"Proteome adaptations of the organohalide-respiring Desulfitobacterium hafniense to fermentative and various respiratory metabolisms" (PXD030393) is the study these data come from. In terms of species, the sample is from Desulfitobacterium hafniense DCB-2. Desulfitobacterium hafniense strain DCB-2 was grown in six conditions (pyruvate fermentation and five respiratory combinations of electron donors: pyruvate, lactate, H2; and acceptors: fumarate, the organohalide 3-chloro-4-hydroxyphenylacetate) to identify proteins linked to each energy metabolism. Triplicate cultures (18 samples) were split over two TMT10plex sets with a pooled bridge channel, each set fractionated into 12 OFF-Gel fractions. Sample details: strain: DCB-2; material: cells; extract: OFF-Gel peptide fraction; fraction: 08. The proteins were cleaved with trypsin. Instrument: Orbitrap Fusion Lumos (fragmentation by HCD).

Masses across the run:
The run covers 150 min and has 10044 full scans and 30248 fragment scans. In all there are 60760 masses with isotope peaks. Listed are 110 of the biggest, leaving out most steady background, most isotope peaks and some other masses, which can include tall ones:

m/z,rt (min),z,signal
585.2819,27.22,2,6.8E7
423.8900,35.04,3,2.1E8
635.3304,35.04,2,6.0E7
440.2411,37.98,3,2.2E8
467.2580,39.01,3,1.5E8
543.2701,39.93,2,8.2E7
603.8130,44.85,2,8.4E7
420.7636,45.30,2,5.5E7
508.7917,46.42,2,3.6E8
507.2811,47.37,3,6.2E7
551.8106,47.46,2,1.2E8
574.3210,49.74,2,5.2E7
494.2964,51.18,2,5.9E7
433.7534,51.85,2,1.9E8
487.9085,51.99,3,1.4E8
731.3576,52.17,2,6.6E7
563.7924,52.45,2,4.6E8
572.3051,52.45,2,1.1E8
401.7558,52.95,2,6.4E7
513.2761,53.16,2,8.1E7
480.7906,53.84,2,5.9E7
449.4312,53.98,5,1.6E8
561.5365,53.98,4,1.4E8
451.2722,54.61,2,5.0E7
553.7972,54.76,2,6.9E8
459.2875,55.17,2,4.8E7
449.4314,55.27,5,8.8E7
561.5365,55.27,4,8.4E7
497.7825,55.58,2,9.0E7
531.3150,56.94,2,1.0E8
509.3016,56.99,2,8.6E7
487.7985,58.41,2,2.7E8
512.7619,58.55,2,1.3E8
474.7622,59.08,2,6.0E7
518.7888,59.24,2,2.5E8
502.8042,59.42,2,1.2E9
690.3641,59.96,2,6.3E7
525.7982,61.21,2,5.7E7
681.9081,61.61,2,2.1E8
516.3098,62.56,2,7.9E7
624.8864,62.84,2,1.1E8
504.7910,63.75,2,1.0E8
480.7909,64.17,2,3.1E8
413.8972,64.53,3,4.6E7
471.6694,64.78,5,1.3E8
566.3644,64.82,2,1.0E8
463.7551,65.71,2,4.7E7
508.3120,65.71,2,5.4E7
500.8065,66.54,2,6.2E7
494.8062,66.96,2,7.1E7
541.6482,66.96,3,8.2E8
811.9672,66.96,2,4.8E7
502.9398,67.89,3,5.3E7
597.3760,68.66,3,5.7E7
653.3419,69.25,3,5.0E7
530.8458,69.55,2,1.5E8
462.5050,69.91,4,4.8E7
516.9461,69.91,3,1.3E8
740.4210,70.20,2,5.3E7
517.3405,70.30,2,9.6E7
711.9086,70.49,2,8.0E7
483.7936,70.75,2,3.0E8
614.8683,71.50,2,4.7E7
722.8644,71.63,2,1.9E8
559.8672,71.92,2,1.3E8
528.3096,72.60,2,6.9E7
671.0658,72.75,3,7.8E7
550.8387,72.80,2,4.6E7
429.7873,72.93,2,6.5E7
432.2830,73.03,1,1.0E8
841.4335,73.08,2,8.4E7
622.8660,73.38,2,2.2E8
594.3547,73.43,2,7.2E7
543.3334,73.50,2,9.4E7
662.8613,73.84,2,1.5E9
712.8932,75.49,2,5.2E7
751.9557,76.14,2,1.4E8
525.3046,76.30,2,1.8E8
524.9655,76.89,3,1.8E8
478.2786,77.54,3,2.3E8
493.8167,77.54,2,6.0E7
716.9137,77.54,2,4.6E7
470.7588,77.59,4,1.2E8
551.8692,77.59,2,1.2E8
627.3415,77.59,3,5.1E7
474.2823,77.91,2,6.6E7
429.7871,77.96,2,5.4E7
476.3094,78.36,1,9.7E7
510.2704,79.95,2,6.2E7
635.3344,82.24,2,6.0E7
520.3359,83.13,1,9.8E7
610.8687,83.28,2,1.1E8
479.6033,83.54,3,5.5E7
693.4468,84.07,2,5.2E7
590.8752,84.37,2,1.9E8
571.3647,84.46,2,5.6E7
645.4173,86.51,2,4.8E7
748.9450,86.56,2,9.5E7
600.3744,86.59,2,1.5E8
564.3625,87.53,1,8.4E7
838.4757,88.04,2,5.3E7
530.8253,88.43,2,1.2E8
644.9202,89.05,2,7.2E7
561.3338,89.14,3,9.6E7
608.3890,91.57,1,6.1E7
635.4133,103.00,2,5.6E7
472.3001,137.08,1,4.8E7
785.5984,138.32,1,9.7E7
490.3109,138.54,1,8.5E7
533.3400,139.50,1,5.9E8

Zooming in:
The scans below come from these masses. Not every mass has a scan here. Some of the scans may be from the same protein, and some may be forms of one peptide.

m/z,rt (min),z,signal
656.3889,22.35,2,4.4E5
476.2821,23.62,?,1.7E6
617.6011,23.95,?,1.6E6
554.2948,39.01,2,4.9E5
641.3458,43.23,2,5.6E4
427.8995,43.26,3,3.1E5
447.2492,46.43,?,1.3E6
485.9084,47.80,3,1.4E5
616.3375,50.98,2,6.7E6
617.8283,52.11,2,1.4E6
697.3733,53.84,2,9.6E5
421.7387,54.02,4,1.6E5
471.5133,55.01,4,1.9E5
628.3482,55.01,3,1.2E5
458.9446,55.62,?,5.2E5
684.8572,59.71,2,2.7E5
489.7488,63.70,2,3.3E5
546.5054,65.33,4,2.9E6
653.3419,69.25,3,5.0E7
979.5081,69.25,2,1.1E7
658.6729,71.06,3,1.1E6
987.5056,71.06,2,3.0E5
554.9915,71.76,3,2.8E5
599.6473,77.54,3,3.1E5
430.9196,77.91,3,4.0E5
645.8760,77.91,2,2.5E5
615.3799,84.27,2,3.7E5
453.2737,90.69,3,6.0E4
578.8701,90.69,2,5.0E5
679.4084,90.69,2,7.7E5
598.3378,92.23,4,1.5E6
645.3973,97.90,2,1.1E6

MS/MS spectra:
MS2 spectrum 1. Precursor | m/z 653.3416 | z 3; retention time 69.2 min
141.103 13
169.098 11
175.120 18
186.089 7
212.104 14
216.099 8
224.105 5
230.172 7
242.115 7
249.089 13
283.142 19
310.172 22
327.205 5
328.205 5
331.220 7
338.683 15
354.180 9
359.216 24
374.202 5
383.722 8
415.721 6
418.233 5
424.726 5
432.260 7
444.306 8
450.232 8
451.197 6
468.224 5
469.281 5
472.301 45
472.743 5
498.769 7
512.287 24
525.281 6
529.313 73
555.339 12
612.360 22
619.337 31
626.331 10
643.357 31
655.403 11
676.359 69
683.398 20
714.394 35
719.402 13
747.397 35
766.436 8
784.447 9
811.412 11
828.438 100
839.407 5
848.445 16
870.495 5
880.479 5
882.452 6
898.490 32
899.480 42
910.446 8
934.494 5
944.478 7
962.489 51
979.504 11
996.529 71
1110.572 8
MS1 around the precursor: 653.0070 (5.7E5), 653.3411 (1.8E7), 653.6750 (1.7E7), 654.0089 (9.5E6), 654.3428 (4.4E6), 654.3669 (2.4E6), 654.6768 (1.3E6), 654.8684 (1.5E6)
Peptide call: (+229.16)-ELM(+15.99)GATNPANANPGSIR (99%)
From: Nucleoside diphosphate kinase (ndk, B8FZD1)
Marked peaks: y1 175.120 | y4 432.260 | y5 529.313 | y6 643.357 | y7 714.394 | y8 828.438 | y9 899.480 | y10 996.529 | y10 2+ 498.769 | y11 1110.572 | b1 359.216 | b2 472.301 | b3 619.337 | b4 676.359 | b5 747.397 | b6 848.445 | b7 962.489 | y5-NH3 512.287 | y6-NH3 626.331 | y8-NH3 811.412 | y9-NH3 882.452 | y10-NH3 979.504 | b3-CH4SO 555.339 | b4-CH4SO 612.360 | b5-CH4SO 683.398 | b6-CH4SO 784.447 | b7-CH4SO 898.490 | b7-H2O 944.478 | a1 331.220 | a2 444.306 | a5 719.402 | a7 934.494 | int(PA-CO) 141.103 | int(PA) 169.098 | int(AN) 186.089 | int(NP) 212.104 | int(TN) 216.099 | int(PGS-H2O) 224.105 | int(PGS) 242.115 | int(NPA) 283.142 | int(PANA) 354.180 | int(PANAN) 468.224 | cleaved tag 230.172

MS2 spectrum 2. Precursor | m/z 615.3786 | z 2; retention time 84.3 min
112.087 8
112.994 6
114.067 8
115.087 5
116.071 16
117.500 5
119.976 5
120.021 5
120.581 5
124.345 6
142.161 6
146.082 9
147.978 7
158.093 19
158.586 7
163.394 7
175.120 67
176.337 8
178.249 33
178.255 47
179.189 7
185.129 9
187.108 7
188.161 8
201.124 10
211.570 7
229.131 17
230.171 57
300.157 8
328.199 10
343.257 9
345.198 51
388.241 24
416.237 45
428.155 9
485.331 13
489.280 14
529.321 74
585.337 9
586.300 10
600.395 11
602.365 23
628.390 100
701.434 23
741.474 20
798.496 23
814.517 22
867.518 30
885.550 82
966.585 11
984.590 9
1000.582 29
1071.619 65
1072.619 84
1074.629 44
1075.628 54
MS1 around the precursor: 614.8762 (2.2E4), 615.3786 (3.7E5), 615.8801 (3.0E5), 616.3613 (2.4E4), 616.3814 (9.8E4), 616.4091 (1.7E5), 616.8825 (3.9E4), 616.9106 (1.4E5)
Peptide call: (+229.16)-DALVLGSVAR (99%)
From: Glycosyl transferase group 1 (Dhaf_4759, B8FZ02)
Marked peaks: y1 175.120 | y5 489.280 | y6 602.365 | y7 701.434 | y8 814.517 | y9 885.550 | b1 345.198 | b2 416.237 | b3 529.321 | b4 628.390 | b5 741.474 | b6 798.496 | b8 984.590 | y1-NH3 158.093 | y2-NH3 229.131 | y3-NH3 328.199 | y6-NH3 585.337 | b7-H2O 867.518 | b8-H2O 966.585 | a2 388.241 | a4 600.395 | int(AL) 185.129 | int(SV) 187.108 | immonium R-NH3 112.087 | cleaved tag 230.171

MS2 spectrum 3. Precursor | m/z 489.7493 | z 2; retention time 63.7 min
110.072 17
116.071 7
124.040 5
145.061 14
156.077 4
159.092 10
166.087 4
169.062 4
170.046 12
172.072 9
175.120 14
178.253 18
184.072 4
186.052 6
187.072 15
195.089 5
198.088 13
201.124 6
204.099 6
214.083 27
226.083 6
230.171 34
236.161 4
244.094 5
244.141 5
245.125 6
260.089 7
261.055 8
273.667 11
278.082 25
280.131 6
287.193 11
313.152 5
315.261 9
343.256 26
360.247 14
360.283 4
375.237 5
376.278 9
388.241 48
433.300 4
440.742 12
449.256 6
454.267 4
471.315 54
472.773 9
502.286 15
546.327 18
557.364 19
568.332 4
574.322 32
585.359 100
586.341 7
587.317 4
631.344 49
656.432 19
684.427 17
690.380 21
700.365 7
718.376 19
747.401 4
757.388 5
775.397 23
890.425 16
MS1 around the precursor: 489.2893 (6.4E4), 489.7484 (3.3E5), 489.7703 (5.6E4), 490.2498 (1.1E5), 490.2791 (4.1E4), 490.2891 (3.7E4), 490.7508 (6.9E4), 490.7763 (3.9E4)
Peptide call: (+229.16)-GTWGSGNA (98%)
From: Nitroreductase (Dhaf_0372, B8G1R6)
Marked peaks: y2 204.099 | b1 287.193 | b2 388.241 | b3 574.322 | b4 631.344 | b5 718.376 | b6 775.397 | y2-NH3 187.072 | y3-NH3 244.094 | b5-H2O 700.365 | b6-H2O 757.388 | a2 360.247 | a3 546.327 | a5 690.380 | a6 747.401 | immonium W 159.092 | cleaved tag 230.171

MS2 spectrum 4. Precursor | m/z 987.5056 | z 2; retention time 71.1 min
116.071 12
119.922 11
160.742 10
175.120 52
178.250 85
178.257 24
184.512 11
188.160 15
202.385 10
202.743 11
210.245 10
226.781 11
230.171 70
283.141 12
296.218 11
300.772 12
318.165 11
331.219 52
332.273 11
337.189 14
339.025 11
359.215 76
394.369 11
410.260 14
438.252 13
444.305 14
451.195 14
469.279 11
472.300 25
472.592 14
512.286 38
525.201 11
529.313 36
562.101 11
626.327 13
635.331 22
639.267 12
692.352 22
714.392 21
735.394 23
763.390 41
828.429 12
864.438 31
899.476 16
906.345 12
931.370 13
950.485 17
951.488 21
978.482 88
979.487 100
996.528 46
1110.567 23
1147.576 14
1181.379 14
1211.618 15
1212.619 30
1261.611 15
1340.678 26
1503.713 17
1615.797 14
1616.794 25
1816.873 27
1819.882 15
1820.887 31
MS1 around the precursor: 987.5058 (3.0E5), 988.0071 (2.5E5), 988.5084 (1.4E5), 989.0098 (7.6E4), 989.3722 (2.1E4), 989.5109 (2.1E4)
Against scan 1, this peptide measures about 15.99 Da heavier. Shared peaks include that scan's b2, y1, y5, y7, y8, y9, y10 and y11. Shifted by that mass: scan 1's b3 to 635.331, b4 to 692.352, b5 to 763.390, b6 to 864.438, b7 to 978.482.
Peptide call: (+229.16)-ELM(+31.99)GATNPANANPGSIR (90%)
From: Nucleoside diphosphate kinase (ndk, B8FZD1)
Marked peaks: y1 175.120 | y5 529.313 | y7 714.392 | y8 828.429 | y9 899.476 | y10 996.528 | y11 1110.567 | y12 1211.618 | y16 1615.797 | b1 359.215 | b2 472.300 | b3 635.331 | b4 692.352 | b5 763.390 | b6 864.438 | b7 978.482 | y5-NH3 512.286 | y6-NH3 626.327 | a1 331.219 | a2 444.305 | a5 735.394 | a7 950.485 | int(NPA) 283.141 | cleaved tag 230.171 | b7 isotope 979.487 | y16 isotope 1616.794

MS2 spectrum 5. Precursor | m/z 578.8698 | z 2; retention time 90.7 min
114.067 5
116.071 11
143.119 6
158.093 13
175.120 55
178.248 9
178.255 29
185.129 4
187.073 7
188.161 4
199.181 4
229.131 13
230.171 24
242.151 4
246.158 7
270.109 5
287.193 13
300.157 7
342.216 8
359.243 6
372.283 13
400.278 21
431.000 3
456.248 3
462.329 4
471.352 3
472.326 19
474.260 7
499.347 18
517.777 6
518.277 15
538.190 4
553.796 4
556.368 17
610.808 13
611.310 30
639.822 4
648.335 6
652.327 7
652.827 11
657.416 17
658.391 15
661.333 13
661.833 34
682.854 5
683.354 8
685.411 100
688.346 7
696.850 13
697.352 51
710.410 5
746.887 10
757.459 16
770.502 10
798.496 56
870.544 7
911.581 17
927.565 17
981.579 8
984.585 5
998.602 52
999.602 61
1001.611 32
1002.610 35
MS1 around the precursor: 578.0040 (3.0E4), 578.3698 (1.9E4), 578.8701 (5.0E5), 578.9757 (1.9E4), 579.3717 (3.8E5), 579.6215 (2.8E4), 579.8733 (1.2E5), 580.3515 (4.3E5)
Peptide call: (+229.16)-GLVGQ(+0.98)IIAR (99%)
From: Nucleoside diphosphate kinase (ndk, B8FZD1)
Marked peaks: y1 175.120 | y2 246.158 | y3 359.243 | y4 472.326 | y6 658.391 | y7 757.459 | y8 870.544 | b1 287.193 | b2 400.278 | b3 499.347 | b4 556.368 | b5 685.411 | b6 798.496 | b7 911.581 | y1-NH3 158.093 | y2-NH3 229.131 | y3-NH3 342.216 | a2 372.283 | a3 471.352 | a5 657.416 | a6 770.502 | int(IA) 185.129 | int(GQ(+0.98)) 187.073 | int(GQ(+0.98)I) 300.157 | cleaved tag 230.171

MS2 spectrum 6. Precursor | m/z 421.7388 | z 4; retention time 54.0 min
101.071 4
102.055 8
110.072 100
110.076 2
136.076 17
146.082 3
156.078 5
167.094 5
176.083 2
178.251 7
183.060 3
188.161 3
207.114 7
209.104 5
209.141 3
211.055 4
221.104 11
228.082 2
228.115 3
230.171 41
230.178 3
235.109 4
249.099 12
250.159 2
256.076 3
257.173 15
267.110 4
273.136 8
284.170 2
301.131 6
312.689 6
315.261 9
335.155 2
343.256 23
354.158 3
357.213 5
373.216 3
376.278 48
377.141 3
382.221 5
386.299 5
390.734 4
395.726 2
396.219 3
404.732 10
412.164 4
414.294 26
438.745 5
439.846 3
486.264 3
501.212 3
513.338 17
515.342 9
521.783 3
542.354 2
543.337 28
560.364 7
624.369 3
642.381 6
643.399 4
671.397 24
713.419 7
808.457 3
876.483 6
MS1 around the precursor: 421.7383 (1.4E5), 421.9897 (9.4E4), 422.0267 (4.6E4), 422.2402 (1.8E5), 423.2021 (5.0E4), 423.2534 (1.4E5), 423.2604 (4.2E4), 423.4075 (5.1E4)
Peptide call: (+229.16)-LAEQHYAEHK(+229.16) (99%)
From: Nucleoside diphosphate kinase (ndk, B8FZD1)
Marked peaks: y1 376.278 | y2 513.338 | y2 2+ 257.173 | y3 642.381 | y4 713.419 | y4 2+ 357.213 | y5 876.483 | y5 2+ 438.745 | b1 343.256 | b2 414.294 | b3 543.337 | b4 671.397 | b5 808.457 | b5 2+ 404.732 | b6 2+ 486.264 | b7 2+ 521.783 | y3-H2O 624.369 | y3-H2O 2+ 312.689 | b5-H2O 2+ 395.726 | b5-NH3 2+ 396.219 | a1 315.261 | a2 386.299 | a3 515.342 | a4 643.399 | int(YA-CO) 207.114 | int(YA) 235.109 | int(EH-H2O) 249.099 | int(EH) 267.110 | int(HY-CO) 273.136 | int(HY) 301.131 | int(HYAE) 501.212 | immonium Q 101.071 | immonium E 102.055 | immonium H 110.072 | immonium Y 136.076 | cleaved tag 230.171

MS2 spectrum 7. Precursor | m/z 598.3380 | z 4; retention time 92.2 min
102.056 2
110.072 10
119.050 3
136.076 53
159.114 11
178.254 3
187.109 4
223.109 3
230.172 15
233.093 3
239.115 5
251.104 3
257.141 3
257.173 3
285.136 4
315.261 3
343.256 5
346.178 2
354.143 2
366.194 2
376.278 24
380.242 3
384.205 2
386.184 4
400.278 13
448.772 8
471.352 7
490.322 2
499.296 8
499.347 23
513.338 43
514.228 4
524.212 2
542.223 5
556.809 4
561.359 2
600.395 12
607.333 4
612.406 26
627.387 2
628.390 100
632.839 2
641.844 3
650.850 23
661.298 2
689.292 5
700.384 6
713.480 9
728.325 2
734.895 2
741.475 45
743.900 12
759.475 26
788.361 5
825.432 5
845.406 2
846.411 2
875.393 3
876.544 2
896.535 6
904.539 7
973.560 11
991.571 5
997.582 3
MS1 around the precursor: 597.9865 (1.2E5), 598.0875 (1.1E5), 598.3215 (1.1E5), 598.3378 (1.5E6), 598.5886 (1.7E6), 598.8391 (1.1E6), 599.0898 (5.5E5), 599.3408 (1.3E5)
Peptide call: (+229.16)-IGVEIYSVSTDTHFVHK(+229.16) (99%)
From: Alkyl hydroperoxide reductase C (Dhaf_0476, B8FTZ4)
Marked peaks: y1 376.278 | y2 513.338 | y2 2+ 257.173 | y3 612.406 | y4 759.475 | y4 2+ 380.242 | y5 896.535 | y5 2+ 448.772 | y6 997.582 | y6 2+ 499.296 | y7 2+ 556.809 | y8 2+ 607.333 | y9 2+ 650.850 | y10 2+ 700.384 | y11 2+ 743.900 | y12 2+ 825.432 | b1 343.256 | b2 400.278 | b3 499.347 | b4 628.390 | b5 741.475 | b6 904.539 | b7 991.571 | y9-H2O 2+ 641.844 | y11-H2O 2+ 734.895 | b7-H2O 973.560 | a1 315.261 | a3 471.352 | a4 600.395 | a5 713.480 | a6 876.544 | int(SV-CO) 159.114 | int(SV) 187.109 | int(YS-CO) 223.109 | int(YS-H2O) 233.093 | int(TH) 239.115 | int(YS) 251.104 | int(HF-CO) 257.141 | int(HF) 285.136 | int(DTH) 354.143 | int(HFV) 384.205 | int(THF) 386.184 | immonium E 102.056 | immonium H 110.072 | immonium Y 136.076 | cleaved tag 230.172

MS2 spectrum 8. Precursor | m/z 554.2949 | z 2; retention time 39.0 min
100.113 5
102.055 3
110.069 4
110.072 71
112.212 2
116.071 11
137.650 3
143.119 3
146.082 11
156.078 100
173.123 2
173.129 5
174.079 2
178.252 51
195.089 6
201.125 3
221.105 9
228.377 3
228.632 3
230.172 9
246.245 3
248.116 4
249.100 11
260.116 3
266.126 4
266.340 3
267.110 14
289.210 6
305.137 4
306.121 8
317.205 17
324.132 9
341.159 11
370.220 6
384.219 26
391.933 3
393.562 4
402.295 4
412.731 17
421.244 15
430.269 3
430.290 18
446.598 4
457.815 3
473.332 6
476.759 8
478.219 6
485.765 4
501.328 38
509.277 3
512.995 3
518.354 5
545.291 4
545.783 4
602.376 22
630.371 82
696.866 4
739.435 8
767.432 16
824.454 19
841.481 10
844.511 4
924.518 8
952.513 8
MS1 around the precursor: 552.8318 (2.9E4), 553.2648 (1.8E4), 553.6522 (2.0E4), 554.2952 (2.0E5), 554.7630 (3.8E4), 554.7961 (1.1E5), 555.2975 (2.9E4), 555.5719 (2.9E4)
Peptide call: (+229.16)-SLAEHGQH (99%)
From: 4Fe-4S ferredoxin iron-sulfur binding domain protein (Dhaf_2122, B8FS20)
Marked peaks: y1 156.078 | y3 341.159 | y4 478.219 | b1 317.205 | b2 430.290 | b3 501.328 | b4 630.371 | b5 767.432 | b5 2+ 384.219 | b6 824.454 | b6 2+ 412.731 | b7 952.513 | b7 2+ 476.759 | y2-H2O 266.126 | y2-NH3 267.110 | y3-NH3 324.132 | a1 289.210 | a2 402.295 | a3 473.332 | a4 602.376 | a5 739.435 | a7 924.518 | precursor-H2O 2+ 545.291 | precursor-NH3 2+ 545.783 | int(HG) 195.089 | immonium E 102.055 | immonium H 110.072 | cleaved tag 230.172

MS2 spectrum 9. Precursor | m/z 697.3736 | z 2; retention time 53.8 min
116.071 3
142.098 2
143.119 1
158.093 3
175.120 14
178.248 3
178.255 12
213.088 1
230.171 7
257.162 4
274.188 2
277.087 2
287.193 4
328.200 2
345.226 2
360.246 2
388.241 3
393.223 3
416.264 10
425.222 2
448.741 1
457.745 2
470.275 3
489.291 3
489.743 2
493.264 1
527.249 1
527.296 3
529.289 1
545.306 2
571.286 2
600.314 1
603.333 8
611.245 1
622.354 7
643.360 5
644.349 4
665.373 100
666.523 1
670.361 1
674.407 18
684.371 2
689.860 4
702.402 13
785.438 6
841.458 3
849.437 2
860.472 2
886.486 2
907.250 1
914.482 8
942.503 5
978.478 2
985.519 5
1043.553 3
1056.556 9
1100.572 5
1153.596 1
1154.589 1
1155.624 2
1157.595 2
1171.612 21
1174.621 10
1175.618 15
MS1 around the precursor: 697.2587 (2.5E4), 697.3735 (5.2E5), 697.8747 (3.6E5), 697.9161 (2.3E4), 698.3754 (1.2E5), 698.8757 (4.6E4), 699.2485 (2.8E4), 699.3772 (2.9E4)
Peptide call: (+229.16)-GTTGGVM(+15.99)EAAVR (99%)
From: Hydrogenase, Fe-only (Dhaf_4621, B8FXM1)
Marked peaks: y1 175.120 | y2 274.188 | y3 345.226 | y4 416.264 | y5 545.306 | b1 287.193 | b2 388.241 | b3 489.291 | b5 603.333 | b6 702.402 | b7 849.437 | b8 978.478 | y1-NH3 158.093 | y2-NH3 257.162 | y3-NH3 328.200 | y5-H2O 527.296 | y9-CH4SO 841.458 | y10-CH4SO 942.503 | y11-CH4SO 1043.553 | b7-CH4SO 785.438 | b8-CH4SO 914.482 | b9-CH4SO 985.519 | b10-CH4SO 1056.556 | b11-CH4SO 1155.624 | a2 360.246 | a6 674.407 | precursor-CH4SO 2+ 665.373 | cleaved tag 230.171

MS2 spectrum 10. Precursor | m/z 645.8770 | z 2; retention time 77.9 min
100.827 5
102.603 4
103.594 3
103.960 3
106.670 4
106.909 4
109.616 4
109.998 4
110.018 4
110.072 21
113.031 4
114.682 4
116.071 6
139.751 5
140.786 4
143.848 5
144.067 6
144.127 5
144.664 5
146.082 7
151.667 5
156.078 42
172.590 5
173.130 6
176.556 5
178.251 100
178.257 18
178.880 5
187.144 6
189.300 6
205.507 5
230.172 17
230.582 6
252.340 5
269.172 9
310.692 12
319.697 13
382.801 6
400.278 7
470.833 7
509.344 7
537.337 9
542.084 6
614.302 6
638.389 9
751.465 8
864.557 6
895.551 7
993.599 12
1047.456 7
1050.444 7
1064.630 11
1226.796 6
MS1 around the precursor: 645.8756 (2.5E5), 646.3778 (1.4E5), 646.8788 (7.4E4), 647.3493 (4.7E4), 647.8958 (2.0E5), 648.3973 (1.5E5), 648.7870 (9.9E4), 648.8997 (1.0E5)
Peptide call: (+229.16)-GLHTLLEAAH (99%)
From: Glycosyl transferase group 1 (Dhaf_4759, B8FZ02)
Marked peaks: y1 156.078 | b2 400.278 | b3 537.337 | b4 638.389 | b5 751.465 | b6 864.557 | b7 993.599 | b8 1064.630 | a3 509.344 | immonium H 110.072 | cleaved tag 230.172

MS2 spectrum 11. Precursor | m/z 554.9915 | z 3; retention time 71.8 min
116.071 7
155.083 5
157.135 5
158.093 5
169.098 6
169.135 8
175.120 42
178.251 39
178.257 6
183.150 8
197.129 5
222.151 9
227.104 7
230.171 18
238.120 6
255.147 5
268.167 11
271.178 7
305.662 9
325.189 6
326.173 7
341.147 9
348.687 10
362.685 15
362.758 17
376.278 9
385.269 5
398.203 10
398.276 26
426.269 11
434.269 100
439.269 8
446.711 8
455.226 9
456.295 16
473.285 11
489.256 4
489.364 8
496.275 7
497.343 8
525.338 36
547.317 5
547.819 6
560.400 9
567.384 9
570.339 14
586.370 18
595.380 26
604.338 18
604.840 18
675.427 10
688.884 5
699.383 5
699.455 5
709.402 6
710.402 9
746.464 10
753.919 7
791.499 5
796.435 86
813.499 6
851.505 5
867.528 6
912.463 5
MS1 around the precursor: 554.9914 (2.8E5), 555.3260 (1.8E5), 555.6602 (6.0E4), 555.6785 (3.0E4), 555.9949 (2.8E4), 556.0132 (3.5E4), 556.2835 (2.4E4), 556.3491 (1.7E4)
Peptide call: (+229.16)-GRVPIDPENPALR (99%)
From: Hydrogenase, Fe-only (Dhaf_4621, B8FXM1)
Marked peaks: y1 175.120 | y4 456.295 | y5 570.339 | y6 699.383 | y7 796.435 | y12 2+ 688.884 | b2 2+ 222.151 | b6 867.528 | b6 2+ 434.269 | b8 2+ 547.317 | b9 2+ 604.338 | y1-NH3 158.093 | y2-NH3 271.178 | y4-NH3 439.269 | b2-NH3 426.269 | b3-NH3 525.338 | int(PA) 169.098 | int(VP-CO) 169.135 | int(VP) 197.129 | int(PE) 227.104 | int(PID) 326.173 | int(PEN) 341.147 | cleaved tag 230.171 | b8 2+ isotope 547.819 | b9 2+ isotope 604.840

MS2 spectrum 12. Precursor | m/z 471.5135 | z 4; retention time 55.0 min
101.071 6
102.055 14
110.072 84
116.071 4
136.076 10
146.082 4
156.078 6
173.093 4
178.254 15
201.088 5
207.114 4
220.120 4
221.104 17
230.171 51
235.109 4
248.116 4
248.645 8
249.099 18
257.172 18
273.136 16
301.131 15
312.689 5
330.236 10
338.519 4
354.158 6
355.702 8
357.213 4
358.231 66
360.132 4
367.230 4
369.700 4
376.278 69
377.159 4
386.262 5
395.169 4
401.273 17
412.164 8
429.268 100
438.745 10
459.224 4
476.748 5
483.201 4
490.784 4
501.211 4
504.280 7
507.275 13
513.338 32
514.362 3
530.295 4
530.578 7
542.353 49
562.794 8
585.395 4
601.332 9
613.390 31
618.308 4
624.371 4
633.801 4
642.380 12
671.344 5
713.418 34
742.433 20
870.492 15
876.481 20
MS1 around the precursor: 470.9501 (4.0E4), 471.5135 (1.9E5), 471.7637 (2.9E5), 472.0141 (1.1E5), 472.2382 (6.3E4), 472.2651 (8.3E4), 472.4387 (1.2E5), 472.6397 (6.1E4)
Compared with scan 6, this peptide measures about 199.10 Da heavier. Recurring here: scan 6's y1, y2, y2 2+, y3, y4, y4 2+, y5 and y5 2+. Moved by the same mass, divided by the ion's charge: scan 6's b1 to 542.353 (b3 here), b2 to 613.390 (b4 here), b3 to 742.433 (b5 here), b4 to 870.492 (b6 here), b5 2+ to 504.280 (b7 2+ here).
Peptide call: (+229.16)-QALAEQHYAEHK(+229.16) (99%)
From: Nucleoside diphosphate kinase (ndk, B8FZD1)
Marked peaks: y1 376.278 | y2 513.338 | y2 2+ 257.172 | y3 642.380 | y4 713.418 | y4 2+ 357.213 | y5 876.481 | y5 2+ 438.745 | y6 2+ 507.275 | y6 3+ 338.519 | y9 2+ 671.344 | b1 358.231 | b2 429.268 | b3 542.353 | b4 613.390 | b5 742.433 | b6 870.492 | b7 2+ 504.280 | y3-H2O 624.371 | y3-H2O 2+ 312.689 | y7-NH3 2+ 562.794 | a1 330.236 | a2 401.273 | a3 514.362 | a4 585.395 | int(AE-CO) 173.093 | int(AE) 201.088 | int(YA-CO) 207.114 | int(YA) 235.109 | int(HY-CO) 273.136 | int(HY) 301.131 | int(EQH-H2O) 377.159 | int(EQH) 395.169 | int(HYAE) 501.211 | immonium Q 101.071 | immonium E 102.055 | immonium H 110.072 | immonium Y 136.076 | cleaved tag 230.171

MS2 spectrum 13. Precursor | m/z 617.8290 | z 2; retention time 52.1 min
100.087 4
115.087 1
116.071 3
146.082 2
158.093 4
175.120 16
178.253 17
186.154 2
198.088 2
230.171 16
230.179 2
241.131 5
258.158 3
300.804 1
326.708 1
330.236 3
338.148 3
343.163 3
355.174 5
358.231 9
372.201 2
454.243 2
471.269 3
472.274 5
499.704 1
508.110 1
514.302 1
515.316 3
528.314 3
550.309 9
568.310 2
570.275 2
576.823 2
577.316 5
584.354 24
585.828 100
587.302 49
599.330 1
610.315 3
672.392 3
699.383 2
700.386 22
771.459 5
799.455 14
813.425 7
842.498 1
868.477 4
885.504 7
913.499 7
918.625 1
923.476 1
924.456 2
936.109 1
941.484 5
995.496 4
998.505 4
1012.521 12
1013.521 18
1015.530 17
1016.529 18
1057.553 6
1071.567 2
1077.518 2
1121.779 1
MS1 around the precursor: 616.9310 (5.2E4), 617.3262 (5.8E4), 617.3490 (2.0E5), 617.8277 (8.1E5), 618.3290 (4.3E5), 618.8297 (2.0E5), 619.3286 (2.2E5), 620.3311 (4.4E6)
Peptide call: (+229.16)-QNDIVNM(+15.99)R (99%)
From: Cobyric acid synthase (cobQ, B8G242)
Marked peaks: y1 175.120 | b1 358.231 | b2 472.274 | b3 587.302 | b4 700.386 | b5 799.455 | b6 913.499 | y1-NH3 158.093 | y2-CH4SO 258.158 | y3-CH4SO 372.201 | y4-CH4SO 471.269 | y5-CH4SO 584.354 | y6-CH4SO 699.383 | y7-CH4SO 813.425 | b3-NH3 570.275 | a1 330.236 | a4 672.392 | a5 771.459 | a6 885.504 | precursor-CH4SO 2+ 585.828 | int(NDI) 343.163 | cleaved tag 230.171

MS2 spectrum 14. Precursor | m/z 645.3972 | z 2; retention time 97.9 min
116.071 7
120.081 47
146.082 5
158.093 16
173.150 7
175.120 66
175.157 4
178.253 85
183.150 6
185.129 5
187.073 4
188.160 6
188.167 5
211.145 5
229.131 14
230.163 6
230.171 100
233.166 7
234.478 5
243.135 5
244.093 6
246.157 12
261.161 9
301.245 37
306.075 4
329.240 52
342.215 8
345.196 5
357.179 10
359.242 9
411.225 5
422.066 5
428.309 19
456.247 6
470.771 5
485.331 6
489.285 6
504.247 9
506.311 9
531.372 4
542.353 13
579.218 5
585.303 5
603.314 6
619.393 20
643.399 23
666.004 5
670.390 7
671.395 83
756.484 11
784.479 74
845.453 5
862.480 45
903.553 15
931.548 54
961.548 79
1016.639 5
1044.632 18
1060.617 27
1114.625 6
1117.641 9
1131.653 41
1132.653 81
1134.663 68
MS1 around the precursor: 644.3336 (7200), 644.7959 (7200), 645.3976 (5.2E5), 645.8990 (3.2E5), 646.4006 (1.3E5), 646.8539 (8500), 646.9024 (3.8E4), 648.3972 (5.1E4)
Peptide call: (+229.16)-VVGGELFLAR (99%)
From: Cobyric acid synthase (cobQ, B8G242)
Marked peaks: y1 175.120 | y2 246.157 | y3 359.242 | y4 506.311 | y5 619.393 | y8 862.480 | y9 961.548 | b1 329.240 | b2 428.309 | b3 485.331 | b4 542.353 | b5 671.395 | b6 784.479 | b7 931.548 | b8 1044.632 | y1-NH3 158.093 | y2-NH3 229.131 | y3-NH3 342.215 | y4-NH3 489.285 | y8-NH3 845.453 | a1 301.245 | a5 643.399 | a6 756.484 | a7 903.553 | a8 1016.639 | int(LA) 185.129 | int(GE) 187.073 | int(LF-CO) 233.166 | int(EL) 243.135 | int(GGE) 244.093 | int(LF) 261.161 | int(GGEL) 357.179 | immonium F 120.081 | cleaved tag 230.171

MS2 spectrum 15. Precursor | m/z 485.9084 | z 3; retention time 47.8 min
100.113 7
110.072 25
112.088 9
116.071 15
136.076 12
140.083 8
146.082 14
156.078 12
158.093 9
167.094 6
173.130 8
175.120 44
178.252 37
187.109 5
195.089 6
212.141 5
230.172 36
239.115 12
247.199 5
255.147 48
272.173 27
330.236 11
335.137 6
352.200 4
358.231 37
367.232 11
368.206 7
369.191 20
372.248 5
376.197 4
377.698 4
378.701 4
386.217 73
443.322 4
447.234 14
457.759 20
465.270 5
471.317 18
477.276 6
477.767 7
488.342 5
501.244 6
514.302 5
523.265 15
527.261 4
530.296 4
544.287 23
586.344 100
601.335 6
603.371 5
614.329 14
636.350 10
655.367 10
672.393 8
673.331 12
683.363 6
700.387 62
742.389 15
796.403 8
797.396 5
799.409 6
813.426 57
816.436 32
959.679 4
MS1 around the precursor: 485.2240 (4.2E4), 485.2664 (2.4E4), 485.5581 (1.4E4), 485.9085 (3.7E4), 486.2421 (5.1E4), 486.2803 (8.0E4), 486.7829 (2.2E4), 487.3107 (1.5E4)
Peptide call: THLGNIM(+15.99)EPANSR (99%)
From: MotA/TolQ/ExbB proton channel (Dhaf_4199, B8FTW4)
Marked peaks: y1 175.120 | y3 376.197 | y4 447.234 | y5 544.287 | y6 673.331 | b2 239.115 | b3 352.200 | b5 523.265 | b6 636.350 | y1-NH3 158.093 | y5-NH3 527.261 | immonium H 110.072 | immonium R-NH3 112.088

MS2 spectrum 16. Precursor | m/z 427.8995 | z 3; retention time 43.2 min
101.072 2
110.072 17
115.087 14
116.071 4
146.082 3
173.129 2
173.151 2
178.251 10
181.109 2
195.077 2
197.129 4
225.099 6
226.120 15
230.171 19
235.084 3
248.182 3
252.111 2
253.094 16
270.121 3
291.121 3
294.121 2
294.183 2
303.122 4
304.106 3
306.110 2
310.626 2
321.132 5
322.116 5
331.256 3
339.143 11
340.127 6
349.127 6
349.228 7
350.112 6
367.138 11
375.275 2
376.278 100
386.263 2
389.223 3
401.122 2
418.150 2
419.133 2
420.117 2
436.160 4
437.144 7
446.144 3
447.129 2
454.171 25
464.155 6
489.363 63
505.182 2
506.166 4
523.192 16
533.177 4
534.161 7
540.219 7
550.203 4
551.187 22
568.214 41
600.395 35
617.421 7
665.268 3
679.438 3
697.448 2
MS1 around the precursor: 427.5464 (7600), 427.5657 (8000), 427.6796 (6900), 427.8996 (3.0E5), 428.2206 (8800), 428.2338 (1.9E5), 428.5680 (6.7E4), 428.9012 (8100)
Peptide call: NSHDNPQIK(+229.16) (98%)
From: Hydrogenase, Fe-only (Dhaf_4621, B8FXM1)
Marked peaks: y1 376.278 | y2 489.363 | y3 617.421 | b3 339.143 | b4 454.171 | b5 568.214 | b6 665.268 | y3-NH3 600.395 | y4-NH3 697.448 | y4-NH3 2+ 349.228 | b3-H2O 321.132 | b3-NH3 322.116 | b4-H2O 436.160 | b4-NH3 437.144 | b5-H2O 550.203 | b5-NH3 551.187 | a5 540.219 | int(SH) 225.099 | int(PQ) 226.120 | int(HD) 253.094 | int(SHD) 340.127 | int(HDN) 367.138 | immonium Q 101.072 | immonium H 110.072 | cleaved tag 230.171

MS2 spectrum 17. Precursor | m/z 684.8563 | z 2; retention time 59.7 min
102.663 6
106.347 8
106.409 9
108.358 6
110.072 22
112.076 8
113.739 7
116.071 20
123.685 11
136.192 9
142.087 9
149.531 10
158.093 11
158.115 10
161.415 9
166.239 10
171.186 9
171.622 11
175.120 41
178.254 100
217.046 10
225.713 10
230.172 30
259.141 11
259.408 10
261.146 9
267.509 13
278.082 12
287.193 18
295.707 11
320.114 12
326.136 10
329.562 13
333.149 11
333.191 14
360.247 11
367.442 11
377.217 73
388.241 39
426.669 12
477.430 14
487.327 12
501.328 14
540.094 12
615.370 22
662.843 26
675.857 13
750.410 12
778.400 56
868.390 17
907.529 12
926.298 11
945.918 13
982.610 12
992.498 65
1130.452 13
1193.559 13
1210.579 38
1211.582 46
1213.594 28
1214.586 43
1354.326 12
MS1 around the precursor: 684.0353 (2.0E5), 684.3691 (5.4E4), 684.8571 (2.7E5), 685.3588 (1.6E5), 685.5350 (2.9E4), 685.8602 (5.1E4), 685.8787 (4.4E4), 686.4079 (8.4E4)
Peptide call: (+229.16)-GTIGGM(+31.99)VDTTR (90%)
From: FAD-dependent pyridine nucleotide-disulphide oxidoreductase (Dhaf_0851, B8FX28)
Marked peaks: y1 175.120 | y3 377.217 | y8 868.390 | b1 287.193 | b2 388.241 | b3 501.328 | b5 615.370 | b6 778.400 | b8 992.498 | y1-NH3 158.093 | y2-NH3 259.141 | a2 360.247 | a6 750.410 | precursor-H2O 2+ 675.857 | int(GGM(+31.99)) 278.082 | cleaved tag 230.172

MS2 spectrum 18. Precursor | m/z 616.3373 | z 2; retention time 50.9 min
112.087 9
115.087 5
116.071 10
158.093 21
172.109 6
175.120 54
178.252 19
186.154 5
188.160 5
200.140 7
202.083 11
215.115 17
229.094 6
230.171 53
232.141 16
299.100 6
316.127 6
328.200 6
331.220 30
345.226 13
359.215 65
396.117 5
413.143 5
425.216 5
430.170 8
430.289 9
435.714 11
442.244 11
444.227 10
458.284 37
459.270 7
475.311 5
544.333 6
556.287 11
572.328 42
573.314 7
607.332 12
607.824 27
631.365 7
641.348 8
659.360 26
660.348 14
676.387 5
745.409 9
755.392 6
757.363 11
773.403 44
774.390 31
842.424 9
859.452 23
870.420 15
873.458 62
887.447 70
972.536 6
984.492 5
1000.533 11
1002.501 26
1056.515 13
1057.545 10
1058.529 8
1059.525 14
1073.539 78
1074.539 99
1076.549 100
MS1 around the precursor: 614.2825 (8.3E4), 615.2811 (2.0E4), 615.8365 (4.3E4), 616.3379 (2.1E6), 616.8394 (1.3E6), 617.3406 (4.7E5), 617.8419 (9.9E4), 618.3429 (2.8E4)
Peptide call: (+229.16)-EVNSNNIGR (99%)
From: Alkyl hydroperoxide reductase C (Dhaf_0476, B8FTZ4)
Marked peaks: y1 175.120 | y2 232.141 | y3 345.226 | y4 459.270 | y5 573.314 | y6 660.348 | y7 774.390 | y8 873.458 | b1 359.215 | b2 458.284 | b3 572.328 | b4 659.360 | b5 773.403 | b6 887.447 | b7 1000.533 | b8 1057.545 | y1-NH3 158.093 | y2-NH3 215.115 | y3-NH3 328.200 | y4-NH3 442.244 | y5-NH3 556.287 | y7-NH3 757.363 | b4-H2O 641.348 | b5-H2O 755.392 | b6-NH3 870.420 | a1 331.220 | a2 430.289 | a3 544.333 | a4 631.365 | a5 745.409 | a6 859.452 | a7 972.536 | precursor-H2O 2+ 607.332 | precursor-NH3 2+ 607.824 | int(NS) 202.083 | int(NN) 229.094 | int(NSN) 316.127 | int(NSNN) 430.170 | immonium R-NH3 112.087 | cleaved tag 230.171

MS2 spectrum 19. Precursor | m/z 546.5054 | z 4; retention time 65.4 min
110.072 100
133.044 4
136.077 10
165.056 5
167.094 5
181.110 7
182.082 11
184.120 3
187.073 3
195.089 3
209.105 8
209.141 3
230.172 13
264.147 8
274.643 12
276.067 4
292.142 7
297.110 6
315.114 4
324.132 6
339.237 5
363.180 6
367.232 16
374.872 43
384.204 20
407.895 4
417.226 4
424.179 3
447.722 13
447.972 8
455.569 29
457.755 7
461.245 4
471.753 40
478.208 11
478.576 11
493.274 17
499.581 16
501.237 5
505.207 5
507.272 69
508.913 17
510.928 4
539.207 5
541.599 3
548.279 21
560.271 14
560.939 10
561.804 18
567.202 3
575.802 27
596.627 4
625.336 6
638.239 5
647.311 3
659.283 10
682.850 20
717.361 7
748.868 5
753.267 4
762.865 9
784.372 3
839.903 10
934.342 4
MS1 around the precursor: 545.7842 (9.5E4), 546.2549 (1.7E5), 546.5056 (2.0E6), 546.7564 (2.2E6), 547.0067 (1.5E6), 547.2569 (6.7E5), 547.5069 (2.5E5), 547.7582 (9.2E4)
Peptide call: no peptide assigned

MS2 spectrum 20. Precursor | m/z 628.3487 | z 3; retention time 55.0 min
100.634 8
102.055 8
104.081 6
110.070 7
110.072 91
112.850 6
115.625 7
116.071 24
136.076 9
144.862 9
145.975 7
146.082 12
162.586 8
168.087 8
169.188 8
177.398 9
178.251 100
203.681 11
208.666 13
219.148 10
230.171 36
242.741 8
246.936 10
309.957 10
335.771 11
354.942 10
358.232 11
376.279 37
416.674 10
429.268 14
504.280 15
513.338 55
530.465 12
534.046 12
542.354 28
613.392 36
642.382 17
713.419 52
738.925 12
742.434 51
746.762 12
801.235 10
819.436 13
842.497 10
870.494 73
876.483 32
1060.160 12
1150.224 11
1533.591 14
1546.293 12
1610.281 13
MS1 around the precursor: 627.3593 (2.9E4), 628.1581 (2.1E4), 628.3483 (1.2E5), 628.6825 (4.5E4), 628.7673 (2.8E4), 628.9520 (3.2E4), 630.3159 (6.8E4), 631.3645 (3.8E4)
Same neutral mass as scan 12, in a different charge state and at about the same time. The peaks in common include that scan's b5, b6, b7 2+, y1, y2, y3, y4 and y5.
Peptide call: (+229.16)-QALAEQHYAEHK(+229.16) (99%)
From: Nucleoside diphosphate kinase (ndk, B8FZD1)
Marked peaks: y1 376.279 | y2 513.338 | y3 642.382 | y4 713.419 | y5 876.483 | b1 358.232 | b2 429.268 | b3 542.354 | b4 613.392 | b5 742.434 | b6 870.494 | b7 2+ 504.280 | a6 842.497 | immonium E 102.055 | immonium H 110.072 | immonium Y 136.076 | cleaved tag 230.171

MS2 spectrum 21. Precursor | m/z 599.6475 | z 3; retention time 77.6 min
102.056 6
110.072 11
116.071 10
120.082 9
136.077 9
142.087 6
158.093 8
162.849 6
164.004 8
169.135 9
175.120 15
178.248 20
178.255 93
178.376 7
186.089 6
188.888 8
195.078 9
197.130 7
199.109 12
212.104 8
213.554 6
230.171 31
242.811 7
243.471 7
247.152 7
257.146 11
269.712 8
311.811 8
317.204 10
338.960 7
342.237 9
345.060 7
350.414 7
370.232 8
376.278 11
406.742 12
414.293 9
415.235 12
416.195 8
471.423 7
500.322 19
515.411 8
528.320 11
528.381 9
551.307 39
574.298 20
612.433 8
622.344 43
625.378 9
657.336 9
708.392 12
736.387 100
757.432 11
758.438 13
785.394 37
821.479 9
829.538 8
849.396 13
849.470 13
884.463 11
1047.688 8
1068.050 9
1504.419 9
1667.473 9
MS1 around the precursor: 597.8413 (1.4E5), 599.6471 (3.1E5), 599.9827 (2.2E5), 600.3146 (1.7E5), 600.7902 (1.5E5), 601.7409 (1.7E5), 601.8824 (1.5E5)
Peptide call: (+229.16)-SYAANLVQM(+15.99)GENVR (99%)
From: 4Fe-4S ferredoxin iron-sulfur binding domain protein (Dhaf_2122, B8FS20)
Marked peaks: y1 175.120 | y5 574.298 | y7 849.396 | b1 317.204 | b3 551.307 | b4 622.344 | b5 736.387 | b6 849.470 | y1-NH3 158.093 | y6-CH4SO 657.336 | y7-CH4SO 785.394 | y7-H2O 2+ 416.195 | y8-CH4SO 884.463 | a5 708.392 | a6 821.479 | immonium E 102.056 | immonium Y 136.077 | cleaved tag 230.171

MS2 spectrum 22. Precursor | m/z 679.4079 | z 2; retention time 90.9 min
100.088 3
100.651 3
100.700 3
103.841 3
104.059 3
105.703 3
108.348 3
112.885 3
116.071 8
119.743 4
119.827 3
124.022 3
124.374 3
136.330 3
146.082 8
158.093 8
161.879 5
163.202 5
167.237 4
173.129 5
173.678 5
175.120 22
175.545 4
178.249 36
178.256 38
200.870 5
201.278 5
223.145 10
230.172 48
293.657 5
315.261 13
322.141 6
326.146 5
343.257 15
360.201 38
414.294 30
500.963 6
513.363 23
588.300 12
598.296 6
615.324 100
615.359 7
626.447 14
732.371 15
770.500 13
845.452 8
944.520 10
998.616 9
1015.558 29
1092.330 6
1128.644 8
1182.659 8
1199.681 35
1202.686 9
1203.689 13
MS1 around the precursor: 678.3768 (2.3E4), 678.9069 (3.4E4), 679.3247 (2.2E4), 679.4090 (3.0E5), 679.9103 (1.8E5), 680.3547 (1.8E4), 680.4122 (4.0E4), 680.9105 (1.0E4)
Peptide call: (+229.16)-IAVISGLDNAR (99%)
From: Hydrogenase, Fe-only (Dhaf_4621, B8FXM1)
Marked peaks: y1 175.120 | y3 360.201 | y7 732.371 | y8 845.452 | y9 944.520 | y10 1015.558 | b1 343.257 | b2 414.294 | b3 513.363 | b4 626.447 | b6 770.500 | b8 998.616 | y1-NH3 158.093 | a1 315.261 | cleaved tag 230.172

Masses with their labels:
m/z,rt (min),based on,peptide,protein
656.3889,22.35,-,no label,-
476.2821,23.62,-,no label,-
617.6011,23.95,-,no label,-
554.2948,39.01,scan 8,(+229.16)-SLAEHGQH,4Fe-4S ferredoxin iron-sulfur binding domain protein (B8FS20)
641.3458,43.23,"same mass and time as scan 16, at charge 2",NSHDNPQIK(+229.16),"Hydrogenase, Fe-only (B8FXM1)"
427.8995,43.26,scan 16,NSHDNPQIK(+229.16),"Hydrogenase, Fe-only (B8FXM1)"
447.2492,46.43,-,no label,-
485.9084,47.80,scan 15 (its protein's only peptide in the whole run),THLGNIM(+15.99)EPANSR,MotA/TolQ/ExbB proton channel (B8FTW4) (rests on one peptide)
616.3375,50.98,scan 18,(+229.16)-EVNSNNIGR,Alkyl hydroperoxide reductase C (B8FTZ4)
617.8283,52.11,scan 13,(+229.16)-QNDIVNM(+15.99)R,cobQ
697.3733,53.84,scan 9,(+229.16)-GTTGGVM(+15.99)EAAVR,"Hydrogenase, Fe-only (B8FXM1)"
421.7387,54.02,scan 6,(+229.16)-LAEQHYAEHK(+229.16),ndk
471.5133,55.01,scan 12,(+229.16)-QALAEQHYAEHK(+229.16),ndk
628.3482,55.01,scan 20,(+229.16)-QALAEQHYAEHK(+229.16),ndk
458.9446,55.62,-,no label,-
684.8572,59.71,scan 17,(+229.16)-GTIGGM(+31.99)VDTTR,FAD-dependent pyridine nucleotide-disulphide oxidoreductase (B8FX28)
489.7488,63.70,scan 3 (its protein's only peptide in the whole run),(+229.16)-GTWGSGNA,Nitroreductase (B8G1R6) (rests on one peptide)
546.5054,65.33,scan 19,no label,-
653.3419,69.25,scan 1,(+229.16)-ELM(+15.99)GATNPANANPGSIR,ndk
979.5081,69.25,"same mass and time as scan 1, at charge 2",(+229.16)-ELM(+15.99)GATNPANANPGSIR,ndk
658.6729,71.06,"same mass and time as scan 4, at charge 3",(+229.16)-ELM(+31.99)GATNPANANPGSIR,ndk
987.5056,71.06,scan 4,(+229.16)-ELM(+31.99)GATNPANANPGSIR,ndk
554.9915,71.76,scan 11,(+229.16)-GRVPIDPENPALR,"Hydrogenase, Fe-only (B8FXM1)"
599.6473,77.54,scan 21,(+229.16)-SYAANLVQM(+15.99)GENVR,4Fe-4S ferredoxin iron-sulfur binding domain protein (B8FS20)
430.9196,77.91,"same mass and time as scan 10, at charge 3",(+229.16)-GLHTLLEAAH,Glycosyl transferase group 1 (B8FZ02)
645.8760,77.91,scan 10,(+229.16)-GLHTLLEAAH,Glycosyl transferase group 1 (B8FZ02)
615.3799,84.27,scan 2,(+229.16)-DALVLGSVAR,Glycosyl transferase group 1 (B8FZ02)
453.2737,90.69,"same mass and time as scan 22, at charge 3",(+229.16)-IAVISGLDNAR,"Hydrogenase, Fe-only (B8FXM1)"
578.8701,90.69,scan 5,(+229.16)-GLVGQ(+0.98)IIAR,ndk
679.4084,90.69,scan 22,(+229.16)-IAVISGLDNAR,"Hydrogenase, Fe-only (B8FXM1)"
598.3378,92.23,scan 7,(+229.16)-IGVEIYSVSTDTHFVHK(+229.16),Alkyl hydroperoxide reductase C (B8FTZ4)
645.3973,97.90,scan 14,(+229.16)-VVGGELFLAR,cobQ

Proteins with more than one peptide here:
- Scans 1, 4, 5, 6, 12 and 20: 4 peptides of Nucleoside diphosphate kinase (ndk, B8FZD1). These scans cover residues 16-24, 42-53 and 86-102 of its 149 residues.
- Scans 2 and 10: 2 peptides of Glycosyl transferase group 1 (Dhaf_4759, B8FZ02). These scans cover residues 197-206 and 212-221 of its 374 residues.
- Scans 7 and 18: 2 peptides of Alkyl hydroperoxide reductase C (Dhaf_0476, B8FTZ4). These scans cover residues 64-80 and 135-143 of its 187 residues.
- Scans 8 and 21: 2 peptides of 4Fe-4S ferredoxin iron-sulfur binding domain protein (Dhaf_2122, B8FS20). These scans cover residues 216-223 and 239-252 of its 421 residues.
- Scans 9, 11, 16 and 22: 4 peptides of Hydrogenase, Fe-only (Dhaf_4621, B8FXM1). These scans cover residues 67-79, 353-364, 406-416 and 477-485 of its 527 residues.
- Scans 13 and 14: 2 peptides of Cobyric acid synthase (cobQ, B8G242). These scans cover residues 150-157 and 392-401 of its 514 residues.